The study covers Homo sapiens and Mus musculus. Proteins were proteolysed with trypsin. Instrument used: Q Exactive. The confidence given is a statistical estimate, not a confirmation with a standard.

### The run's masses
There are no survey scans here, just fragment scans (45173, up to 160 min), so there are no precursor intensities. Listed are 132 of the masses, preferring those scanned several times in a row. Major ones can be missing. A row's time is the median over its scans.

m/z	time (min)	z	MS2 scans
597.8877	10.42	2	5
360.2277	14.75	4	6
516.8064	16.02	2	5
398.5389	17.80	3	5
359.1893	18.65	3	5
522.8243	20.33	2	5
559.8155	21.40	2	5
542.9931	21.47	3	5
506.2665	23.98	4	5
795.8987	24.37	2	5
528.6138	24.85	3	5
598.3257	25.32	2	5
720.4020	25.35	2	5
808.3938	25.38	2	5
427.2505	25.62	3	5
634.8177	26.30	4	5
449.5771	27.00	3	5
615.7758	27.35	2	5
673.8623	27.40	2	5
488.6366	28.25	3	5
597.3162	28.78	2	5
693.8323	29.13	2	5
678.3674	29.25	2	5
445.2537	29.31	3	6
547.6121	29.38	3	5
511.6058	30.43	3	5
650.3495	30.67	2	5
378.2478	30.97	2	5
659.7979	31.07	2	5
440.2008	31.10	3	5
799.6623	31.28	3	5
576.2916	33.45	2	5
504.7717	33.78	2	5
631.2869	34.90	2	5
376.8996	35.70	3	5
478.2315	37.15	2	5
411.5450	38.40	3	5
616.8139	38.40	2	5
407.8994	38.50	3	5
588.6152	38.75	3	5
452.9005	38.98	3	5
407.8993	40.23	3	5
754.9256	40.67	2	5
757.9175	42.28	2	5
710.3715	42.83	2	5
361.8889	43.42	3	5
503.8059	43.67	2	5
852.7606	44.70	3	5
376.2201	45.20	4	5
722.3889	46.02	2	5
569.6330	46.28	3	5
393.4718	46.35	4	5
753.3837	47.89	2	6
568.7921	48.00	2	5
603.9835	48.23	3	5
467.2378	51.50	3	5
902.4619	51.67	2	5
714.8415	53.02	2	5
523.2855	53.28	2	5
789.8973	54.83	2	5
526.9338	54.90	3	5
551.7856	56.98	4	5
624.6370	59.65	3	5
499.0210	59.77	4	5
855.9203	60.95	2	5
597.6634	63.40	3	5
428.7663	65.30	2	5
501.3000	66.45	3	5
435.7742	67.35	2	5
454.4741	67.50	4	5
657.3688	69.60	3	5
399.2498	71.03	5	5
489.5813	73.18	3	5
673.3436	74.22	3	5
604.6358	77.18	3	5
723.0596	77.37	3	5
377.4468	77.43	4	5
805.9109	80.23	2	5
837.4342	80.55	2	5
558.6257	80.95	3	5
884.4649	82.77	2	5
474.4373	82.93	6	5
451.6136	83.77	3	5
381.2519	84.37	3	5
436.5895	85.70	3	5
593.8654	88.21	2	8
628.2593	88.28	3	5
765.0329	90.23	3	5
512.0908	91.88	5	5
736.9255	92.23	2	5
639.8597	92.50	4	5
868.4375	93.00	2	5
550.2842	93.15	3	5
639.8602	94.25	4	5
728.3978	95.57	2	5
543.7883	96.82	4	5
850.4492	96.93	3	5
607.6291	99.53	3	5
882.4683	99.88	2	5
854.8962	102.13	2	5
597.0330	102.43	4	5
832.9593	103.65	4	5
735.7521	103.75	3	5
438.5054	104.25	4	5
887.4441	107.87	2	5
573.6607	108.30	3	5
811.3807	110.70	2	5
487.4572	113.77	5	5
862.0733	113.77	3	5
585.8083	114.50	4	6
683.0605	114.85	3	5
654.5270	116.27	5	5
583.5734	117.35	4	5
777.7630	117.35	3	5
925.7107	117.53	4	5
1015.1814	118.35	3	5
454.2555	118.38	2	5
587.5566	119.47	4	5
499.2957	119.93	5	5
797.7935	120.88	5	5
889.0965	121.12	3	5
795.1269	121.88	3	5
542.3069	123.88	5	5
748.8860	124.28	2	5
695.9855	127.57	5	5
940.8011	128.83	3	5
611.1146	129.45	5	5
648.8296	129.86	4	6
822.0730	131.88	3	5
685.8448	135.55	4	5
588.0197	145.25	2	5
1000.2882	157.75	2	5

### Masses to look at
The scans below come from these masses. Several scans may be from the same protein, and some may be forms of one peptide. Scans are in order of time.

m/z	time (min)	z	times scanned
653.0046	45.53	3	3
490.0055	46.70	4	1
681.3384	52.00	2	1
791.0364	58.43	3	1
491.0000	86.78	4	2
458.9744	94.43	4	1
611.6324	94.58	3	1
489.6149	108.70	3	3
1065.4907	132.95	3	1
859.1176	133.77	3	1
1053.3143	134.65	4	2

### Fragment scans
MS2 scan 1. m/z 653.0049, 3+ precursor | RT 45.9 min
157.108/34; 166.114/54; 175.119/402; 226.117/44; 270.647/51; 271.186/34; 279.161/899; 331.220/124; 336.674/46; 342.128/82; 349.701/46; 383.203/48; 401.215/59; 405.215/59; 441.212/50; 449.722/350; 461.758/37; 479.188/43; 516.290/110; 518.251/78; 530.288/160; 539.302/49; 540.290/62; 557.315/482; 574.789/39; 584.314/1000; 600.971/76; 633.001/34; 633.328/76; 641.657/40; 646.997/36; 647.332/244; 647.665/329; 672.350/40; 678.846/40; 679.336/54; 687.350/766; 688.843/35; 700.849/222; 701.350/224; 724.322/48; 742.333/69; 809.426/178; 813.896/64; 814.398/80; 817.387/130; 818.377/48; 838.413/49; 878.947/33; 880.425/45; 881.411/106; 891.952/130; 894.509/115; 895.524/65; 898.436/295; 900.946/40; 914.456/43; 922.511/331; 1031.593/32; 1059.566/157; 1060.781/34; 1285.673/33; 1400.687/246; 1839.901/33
Top hit: LARQDPQLHPEDPERR, almost certain, 99%
Protein: Large ribosomal subunit protein bL28m (MRPL28, Q13084)
Annotated peaks: y1 (175.119), y2 (331.220), y2^2+ (166.114), y4 (557.315), y4^2+ (279.161), y5^2+ (336.674), y7 (898.436), y7^2+ (449.722), y8^2+ (518.251), y9^2+ (574.789), y11^2+ (687.350), b5 (584.314), b7 (809.426), b7^2+ (405.215), b8 (922.511), b8^2+ (461.758), b9 (1059.566), b9^2+ (530.288), b11 (1285.673), b12 (1400.687), b12^2+ (700.849), b14^2+ (813.896), b15^2+ (891.952), y1-H2O (157.108), y4-H2O (539.302), y4-NH3 (540.290), y4-NH3^2+ (270.647), y7-H2O (880.425), y7-NH3 (881.411), y7-NH3^2+ (441.212), a8 (894.509), p-H2O^3+ (646.997), p-NH3^3+ (647.332), int. PQ (226.117), int. PED (342.128), int. PER (383.203), int. HPED (479.188), int. PEDPER (724.322), p-NH3^3+ 13C (647.665), b12^2+ 13C (701.350), b14^2+ 13C (814.398)

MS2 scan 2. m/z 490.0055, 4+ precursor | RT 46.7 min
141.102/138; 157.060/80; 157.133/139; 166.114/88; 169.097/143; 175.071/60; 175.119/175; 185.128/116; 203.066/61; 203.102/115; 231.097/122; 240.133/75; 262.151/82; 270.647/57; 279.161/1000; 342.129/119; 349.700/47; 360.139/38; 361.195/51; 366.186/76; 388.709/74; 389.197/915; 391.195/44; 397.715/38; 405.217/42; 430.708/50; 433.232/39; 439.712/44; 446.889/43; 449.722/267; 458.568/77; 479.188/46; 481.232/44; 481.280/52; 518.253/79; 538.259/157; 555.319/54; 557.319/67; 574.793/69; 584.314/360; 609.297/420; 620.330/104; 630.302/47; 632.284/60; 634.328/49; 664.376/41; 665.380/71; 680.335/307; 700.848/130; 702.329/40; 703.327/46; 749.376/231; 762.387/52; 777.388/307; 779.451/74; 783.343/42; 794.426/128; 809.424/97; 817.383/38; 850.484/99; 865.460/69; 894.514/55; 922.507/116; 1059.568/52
Same neutral mass as scan 1, at another charge. Recurring here: that scan's b12^2+, y1, y2^2+, y4, y4^2+, y7^2+, y8^2+ and y9^2+.
Top hit: LARQDPQLHPEDPERR, almost certain, 99%
Protein: Large ribosomal subunit protein bL28m (MRPL28, Q13084)
Annotated peaks: y1 (175.119), y2^2+ (166.114), y4 (557.319), y4^2+ (279.161), y7^2+ (449.722), y8^2+ (518.253), y9^2+ (574.793), y11^3+ (458.568), b2 (185.128), b5 (584.314), b7 (809.424), b7^2+ (405.217), b8 (922.507), b9 (1059.568), b12^2+ (700.848), b13^2+ (749.376), y4-NH3^2+ (270.647), b11-H2O^2+ (634.328), a2 (157.133), a8 (894.514), int. PED (342.129), int. HPED (479.188)

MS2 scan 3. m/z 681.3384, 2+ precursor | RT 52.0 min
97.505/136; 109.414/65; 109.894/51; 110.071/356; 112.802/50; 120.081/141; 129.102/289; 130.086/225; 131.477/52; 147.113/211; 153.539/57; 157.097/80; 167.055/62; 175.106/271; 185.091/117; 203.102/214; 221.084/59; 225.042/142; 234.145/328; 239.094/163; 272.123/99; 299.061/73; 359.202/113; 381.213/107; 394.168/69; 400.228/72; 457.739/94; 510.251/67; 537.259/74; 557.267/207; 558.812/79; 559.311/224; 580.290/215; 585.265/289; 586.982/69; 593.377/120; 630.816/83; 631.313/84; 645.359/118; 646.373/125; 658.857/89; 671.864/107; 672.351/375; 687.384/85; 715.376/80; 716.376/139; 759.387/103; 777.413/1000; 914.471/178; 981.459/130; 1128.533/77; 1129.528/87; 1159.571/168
Top hit: TTSSAHPGLEFSK, almost certain, 99%
Protein: FAST kinase domain-containing protein 5, mitochondrial (FASTKD5, Q7L8L6)
Annotated peaks: y1 (147.113), y2 (234.145), y3 (381.213), y4 (510.251), y7 (777.413), y8 (914.471), y8^2+ (457.739), y11 (1159.571), y11^2+ (580.290), y12^2+ (630.816), b2 (203.102), b6 (585.265), b10 (981.459), b11 (1128.533), y1-H2O (129.102), y1-NH3 (130.086), b2-H2O (185.091), b3-H2O (272.123), a2 (175.106), a6 (557.267), immonium H (110.071), immonium F (120.081), y12^2+ 13C (631.313), b11 13C (1129.528)

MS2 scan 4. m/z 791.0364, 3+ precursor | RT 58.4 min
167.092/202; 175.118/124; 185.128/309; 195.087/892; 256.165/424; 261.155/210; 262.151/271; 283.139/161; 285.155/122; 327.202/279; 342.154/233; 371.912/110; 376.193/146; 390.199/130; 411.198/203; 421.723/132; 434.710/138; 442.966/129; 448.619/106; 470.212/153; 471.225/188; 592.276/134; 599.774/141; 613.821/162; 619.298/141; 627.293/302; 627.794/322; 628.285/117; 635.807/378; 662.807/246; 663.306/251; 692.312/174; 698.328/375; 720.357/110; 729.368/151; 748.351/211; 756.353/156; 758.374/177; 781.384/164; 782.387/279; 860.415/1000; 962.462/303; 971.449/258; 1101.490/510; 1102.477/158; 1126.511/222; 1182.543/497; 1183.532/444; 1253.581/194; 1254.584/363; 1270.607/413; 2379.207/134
Top hit: GHFQGKTESEPGQQPMELENK, almost certain, 99%
Protein: FAST kinase domain-containing protein 5, mitochondrial (FASTKD5, Q7L8L6)
Annotated peaks: y2 (261.155), y3 (390.199), y7 (860.415), y11 (1270.607), y11^2+ (635.807), b2 (195.087), b3 (342.154), b4 (470.212), b10 (1101.490), b11^2+ (599.774), b12^2+ (628.285), b13^2+ (692.312), b14^2+ (756.353), y8-NH3 (971.449), y11-NH3 (1253.581), y11-NH3^2+ (627.293), a2 (167.092), int. PGQ (283.139), int. PGQQ (411.198), int. PMEL (471.225), y11-NH3^2+ 13C (627.794)

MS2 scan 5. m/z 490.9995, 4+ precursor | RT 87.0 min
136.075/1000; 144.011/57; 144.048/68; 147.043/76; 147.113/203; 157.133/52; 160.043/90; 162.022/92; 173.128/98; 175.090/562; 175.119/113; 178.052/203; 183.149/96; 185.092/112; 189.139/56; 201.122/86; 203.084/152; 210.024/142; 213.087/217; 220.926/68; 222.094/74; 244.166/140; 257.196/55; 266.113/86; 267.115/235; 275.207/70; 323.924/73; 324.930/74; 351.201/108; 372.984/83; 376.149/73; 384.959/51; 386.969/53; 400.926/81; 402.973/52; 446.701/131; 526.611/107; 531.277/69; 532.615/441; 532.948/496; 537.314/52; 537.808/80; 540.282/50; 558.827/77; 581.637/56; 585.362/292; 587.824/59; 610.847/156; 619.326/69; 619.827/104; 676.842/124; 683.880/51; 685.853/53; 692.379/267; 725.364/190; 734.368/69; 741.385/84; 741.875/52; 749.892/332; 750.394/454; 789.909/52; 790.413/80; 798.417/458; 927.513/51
Top hit: AMYPDYFAKREQWKK, almost certain, 99%
Protein: NADH dehydrogenase [ubiquinone] 1 beta subcomplex subunit 9 (NDUFB9, Q9Y6M9)
Annotated peaks: y1 (147.113), y2 (275.207), y8^2+ (537.314), y9^2+ (610.847), y10^2+ (692.379), y11^2+ (749.892), y12^2+ (798.417), y12^3+ (532.615), b2 (203.084), y2-H2O (257.196), y11-NH3^2+ (741.385), y12-NH3^2+ (789.909), a2 (175.090), int. PD-CO (185.092), int. PD (213.087), int. YPD (376.149), immonium Y (136.075), y12^3+ 13C (532.948), y11^2+ 13C (750.394), y12-NH3^2+ 13C (790.413)

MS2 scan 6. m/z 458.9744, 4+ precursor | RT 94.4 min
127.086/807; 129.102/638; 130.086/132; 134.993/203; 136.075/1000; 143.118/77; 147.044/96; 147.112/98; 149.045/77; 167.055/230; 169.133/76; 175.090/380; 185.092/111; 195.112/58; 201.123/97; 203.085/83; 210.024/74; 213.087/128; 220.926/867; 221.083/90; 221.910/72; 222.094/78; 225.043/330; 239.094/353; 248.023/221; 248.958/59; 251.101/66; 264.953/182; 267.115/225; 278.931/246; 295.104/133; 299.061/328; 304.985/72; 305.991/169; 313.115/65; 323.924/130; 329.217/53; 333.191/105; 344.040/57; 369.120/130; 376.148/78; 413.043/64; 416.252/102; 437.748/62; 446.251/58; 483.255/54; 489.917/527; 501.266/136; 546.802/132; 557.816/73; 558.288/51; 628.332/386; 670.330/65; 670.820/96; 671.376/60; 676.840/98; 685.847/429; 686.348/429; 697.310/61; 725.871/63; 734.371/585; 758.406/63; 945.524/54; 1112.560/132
Against scan 5, this peptide measures about 128.10 Da lighter. Recurring here: scan 5's b2 and y1. Shifted by that mass, divided by the ion's charge: that scan's y9^2+ to 546.802 (y8^2+ here), y10^2+ to 628.332 (y9^2+ here), y11^2+ to 685.847 (y10^2+ here), y12^2+ to 734.371 (y11^2+ here), y12^3+ to 489.917 (y11^3+ here).
Top hit: AMYPDYFAKREQWK, almost certain, 99%
Protein: NADH dehydrogenase [ubiquinone] 1 beta subcomplex subunit 9 (NDUFB9, Q9Y6M9)
Annotated peaks: y1 (147.112), y2 (333.191), y6^2+ (437.748), y7 (945.524), y8^2+ (546.802), y9^2+ (628.332), y10^2+ (685.847), y11^2+ (734.371), y11^3+ (489.917), b2 (203.085), y1-H2O (129.102), y1-NH3 (130.086), y10-H2O^2+ (676.840), a2 (175.090), int. YPD (376.148), immonium Y (136.075), y10^2+ 13C (686.348)

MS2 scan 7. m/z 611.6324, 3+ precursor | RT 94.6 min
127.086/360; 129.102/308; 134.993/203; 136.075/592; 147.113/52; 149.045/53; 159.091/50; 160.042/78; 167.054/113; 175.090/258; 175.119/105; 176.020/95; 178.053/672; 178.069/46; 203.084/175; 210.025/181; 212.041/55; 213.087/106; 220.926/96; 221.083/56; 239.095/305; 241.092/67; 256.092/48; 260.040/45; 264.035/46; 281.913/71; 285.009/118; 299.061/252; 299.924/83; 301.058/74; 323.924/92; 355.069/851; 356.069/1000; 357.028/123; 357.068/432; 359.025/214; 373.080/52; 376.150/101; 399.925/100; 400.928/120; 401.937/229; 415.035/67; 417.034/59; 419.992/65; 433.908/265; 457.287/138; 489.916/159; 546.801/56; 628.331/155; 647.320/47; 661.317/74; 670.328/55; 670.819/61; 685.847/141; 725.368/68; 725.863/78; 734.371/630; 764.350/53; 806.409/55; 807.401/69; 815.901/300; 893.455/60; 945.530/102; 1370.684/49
Same neutral mass as scan 6, at another charge and at about the same time. Recurring here: that scan's b2, y1, y7, y8^2+, y9^2+, y10^2+, y11^2+ and y11^3+.
Top hit: AMYPDYFAKREQWK, almost certain, 99%
Protein: NADH dehydrogenase [ubiquinone] 1 beta subcomplex subunit 9 (NDUFB9, Q9Y6M9)
Annotated peaks: y1 (147.113), y7 (945.530), y8^2+ (546.801), y9^2+ (628.331), y10 (1370.684), y10^2+ (685.847), y11^2+ (734.371), y11^3+ (489.916), y12^2+ (815.901), b2 (203.084), y1-H2O (129.102), y11-H2O^2+ (725.368), y11-NH3^2+ (725.863), a2 (175.090), int. YPD (376.150), immonium Y (136.075), immonium W (159.091)

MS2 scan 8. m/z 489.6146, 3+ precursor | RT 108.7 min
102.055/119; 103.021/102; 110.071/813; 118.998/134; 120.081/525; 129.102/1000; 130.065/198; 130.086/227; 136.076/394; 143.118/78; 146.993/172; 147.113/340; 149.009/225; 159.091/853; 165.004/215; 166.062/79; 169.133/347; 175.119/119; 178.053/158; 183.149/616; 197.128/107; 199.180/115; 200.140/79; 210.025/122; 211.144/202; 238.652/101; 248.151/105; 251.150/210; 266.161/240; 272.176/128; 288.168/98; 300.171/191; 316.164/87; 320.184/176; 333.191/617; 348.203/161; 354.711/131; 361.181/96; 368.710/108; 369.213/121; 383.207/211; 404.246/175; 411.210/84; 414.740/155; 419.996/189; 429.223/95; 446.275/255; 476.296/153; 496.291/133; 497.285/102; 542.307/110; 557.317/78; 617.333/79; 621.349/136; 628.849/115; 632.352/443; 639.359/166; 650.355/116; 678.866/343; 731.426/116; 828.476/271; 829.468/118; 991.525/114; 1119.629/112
Top hit: PLHKYPVWLWK, almost certain, 99%
Protein: Large ribosomal subunit protein bL28m (MRPL28, Q13084)
Annotated peaks: y1 (147.113), y2 (333.191), y3 (446.275), y4 (632.352), y5 (731.426), y6 (828.476), y6^2+ (414.740), y8 (1119.629), y9^2+ (628.849), b2 (211.144), b3 (348.203), b4 (476.296), b4^2+ (238.652), b5 (639.359), b5^2+ (320.184), b6^2+ (368.710), y1-H2O (129.102), y1-NH3 (130.086), y2-NH3 (316.164), b5-H2O (621.349), a2 (183.149), int. PV-CO (169.133), int. PV (197.128), int. LH (251.150), int. HK (266.161), int. WL-CO (272.176), int. WL (300.171), int. PVW (383.207), int. HKY (429.223), int. PVWL (496.291), int. LHKY (542.307), immonium H (110.071), immonium Y (136.076), immonium W (159.091)

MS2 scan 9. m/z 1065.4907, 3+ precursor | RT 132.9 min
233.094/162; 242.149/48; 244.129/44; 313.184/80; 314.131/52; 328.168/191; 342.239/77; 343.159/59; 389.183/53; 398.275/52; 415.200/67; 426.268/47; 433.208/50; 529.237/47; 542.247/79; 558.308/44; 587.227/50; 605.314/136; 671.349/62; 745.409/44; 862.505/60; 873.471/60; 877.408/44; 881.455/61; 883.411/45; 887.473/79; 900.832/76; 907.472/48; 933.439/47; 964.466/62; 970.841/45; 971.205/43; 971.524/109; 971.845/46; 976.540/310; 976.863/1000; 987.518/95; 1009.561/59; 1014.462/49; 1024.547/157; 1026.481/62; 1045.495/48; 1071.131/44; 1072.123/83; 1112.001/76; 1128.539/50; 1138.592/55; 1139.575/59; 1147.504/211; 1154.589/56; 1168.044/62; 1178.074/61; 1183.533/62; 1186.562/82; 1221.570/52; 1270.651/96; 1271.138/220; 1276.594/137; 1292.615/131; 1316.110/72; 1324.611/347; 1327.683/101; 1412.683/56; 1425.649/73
Top hit: MTLSNPSELDELM[Oxidation]SEEAYEKYIKSIEE, highly likely, 90%
Protein: Glycine cleavage system H protein, mitochondrial (GCSH, P23434)
Annotated peaks: y5 (605.314), y7 (881.455), y8 (1009.561), y9 (1138.592), y19^2+ (1168.044), y22^2+ (1324.611), b2 (233.094), b4 (433.208), y17-NH3^2+ (1045.495), y22-CH4SO^2+ (1292.615), y22-NH3^2+ (1316.110), b3-H2O (328.168), b4-H2O (415.200), b5-H2O (529.237), int. PSE (314.131), int. PSELD (542.247)

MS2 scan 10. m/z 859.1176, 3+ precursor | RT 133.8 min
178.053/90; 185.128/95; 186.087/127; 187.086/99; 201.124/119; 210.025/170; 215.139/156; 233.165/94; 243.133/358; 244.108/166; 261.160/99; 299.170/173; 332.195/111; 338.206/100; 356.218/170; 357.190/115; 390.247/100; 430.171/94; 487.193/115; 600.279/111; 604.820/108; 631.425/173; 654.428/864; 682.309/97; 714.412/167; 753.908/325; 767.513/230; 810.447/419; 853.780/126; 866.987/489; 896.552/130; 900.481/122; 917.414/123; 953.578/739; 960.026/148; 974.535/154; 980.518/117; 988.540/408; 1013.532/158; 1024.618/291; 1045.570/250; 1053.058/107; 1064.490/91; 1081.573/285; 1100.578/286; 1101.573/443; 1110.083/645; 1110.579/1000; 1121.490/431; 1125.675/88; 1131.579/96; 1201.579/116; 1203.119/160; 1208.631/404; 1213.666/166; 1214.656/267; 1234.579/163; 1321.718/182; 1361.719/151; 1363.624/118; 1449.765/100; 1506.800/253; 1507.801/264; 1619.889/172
Top hit: GLWGGEGWILGQIYANNDKLSKR, almost certain, 99%
Protein: Large ribosomal subunit protein bL28m (MRPL28, Q13084)
Annotated peaks: y3 (390.247), y5 (631.425), y8 (974.535), y9 (1045.570), y10 (1208.631), y10^2+ (604.820), y11 (1321.718), y12 (1449.765), y13 (1506.800), y13^2+ (753.908), y14 (1619.889), y14^2+ (810.447), y15^2+ (866.987), y16^2+ (960.026), y17^2+ (988.540), y18^2+ (1053.058), y19^2+ (1081.573), y20^2+ (1110.083), y21^2+ (1203.119), b3 (357.190), b6 (600.279), y20-NH3^2+ (1101.573), int. LGQ (299.170), int. WGGE (430.171), y20^2+ 13C (1110.579), y13 13C (1507.801)
Probably co-isolated: TFSHELSDFGLESTAGEIPVVAIR [z=3] - y6 (654.428), y7 (767.513), y8 (896.552), y9 (953.578), y10 (1024.618), b10 (1121.490), b11 (1234.579)

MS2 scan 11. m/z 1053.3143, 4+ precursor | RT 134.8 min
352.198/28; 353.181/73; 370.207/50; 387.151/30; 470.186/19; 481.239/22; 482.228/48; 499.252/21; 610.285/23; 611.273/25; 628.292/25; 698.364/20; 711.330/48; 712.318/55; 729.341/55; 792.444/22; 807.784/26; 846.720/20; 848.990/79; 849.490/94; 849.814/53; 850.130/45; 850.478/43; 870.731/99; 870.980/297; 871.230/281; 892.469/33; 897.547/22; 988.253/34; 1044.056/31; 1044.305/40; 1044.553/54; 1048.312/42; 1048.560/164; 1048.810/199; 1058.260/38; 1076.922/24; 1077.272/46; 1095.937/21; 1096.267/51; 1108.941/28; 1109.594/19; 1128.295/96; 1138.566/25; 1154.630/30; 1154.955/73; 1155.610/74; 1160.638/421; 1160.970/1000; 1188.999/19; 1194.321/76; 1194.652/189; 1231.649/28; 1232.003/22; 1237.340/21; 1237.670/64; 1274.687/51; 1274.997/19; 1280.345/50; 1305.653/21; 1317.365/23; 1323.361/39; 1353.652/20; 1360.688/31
Top hit: QLQEETPPGGPLTEALPPARKEGDLPPLWWYIVTRPR via the M+2 peak, highly likely, 90%
Protein: NADH dehydrogenase [ubiquinone] 1 beta subcomplex subunit 9 (NDUFB9, Q9Y6M9)
Annotated peaks: y12^2+ (792.444), y13^2+ (848.990), y21^3+ (849.814), y28^3+ (1076.922), y29^3+ (1095.937), y30^3+ (1128.295), y31^3+ (1160.638), y32^3+ (1194.321), y33^3+ (1237.340), y34^3+ (1280.345), b3 (370.207), b4 (499.252), b5 (628.292), b6 (729.341), b3-H2O (352.198), b3-NH3 (353.181), b4-H2O (481.239), b4-NH3 (482.228), b5-H2O (610.285), b5-NH3 (611.273), b6-H2O (711.330), b6-NH3 (712.318), p-H2O^4+ (1048.312), p-NH3^4+ (1048.560), int. QEE (387.151), y13^2+ 13C (849.490), p-NH3^4+ 13C (1048.810), y29^3+ 13C (1096.267), y31^3+ 13C (1160.970), y32^3+ 13C (1194.652), y33^3+ 13C (1237.670)

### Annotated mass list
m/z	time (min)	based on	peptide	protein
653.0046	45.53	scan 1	LARQDPQLHPEDPERR	MRPL28
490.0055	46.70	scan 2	LARQDPQLHPEDPERR	MRPL28
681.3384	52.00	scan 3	TTSSAHPGLEFSK	FASTKD5
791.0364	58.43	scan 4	GHFQGKTESEPGQQPMELENK	FASTKD5
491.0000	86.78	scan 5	AMYPDYFAKREQWKK	NDUFB9
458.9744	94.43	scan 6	AMYPDYFAKREQWK	NDUFB9
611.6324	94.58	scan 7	AMYPDYFAKREQWK	NDUFB9
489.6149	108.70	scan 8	PLHKYPVWLWK	MRPL28
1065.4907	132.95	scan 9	MTLSNPSELDELM[Oxidation]SEEAYEKYIKSIEE	GCSH
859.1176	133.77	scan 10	GLWGGEGWILGQIYANNDKLSKR	MRPL28
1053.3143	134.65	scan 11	QLQEETPPGGPLTEALPPARKEGDLPPLWWYIVTRPR via the M+2 peak	NDUFB9

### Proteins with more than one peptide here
- Scans 1, 2, 8 and 10: 3 peptides of Large ribosomal subunit protein bL28m (MRPL28, Q13084). These scans cover residues 2-12, 78-100 and 169-184 of its 256 residues.
- Scans 3 and 4: 2 peptides of FAST kinase domain-containing protein 5, mitochondrial (FASTKD5, Q7L8L6). These scans cover residues 70-82 and 640-660 of its 764 residues.
- Scans 5, 6, 7 and 11: 3 peptides of NADH dehydrogenase [ubiquinone] 1 beta subcomplex subunit 9 (NDUFB9, Q9Y6M9). These scans cover residues 113-127 and 139-175 of its 179 residues.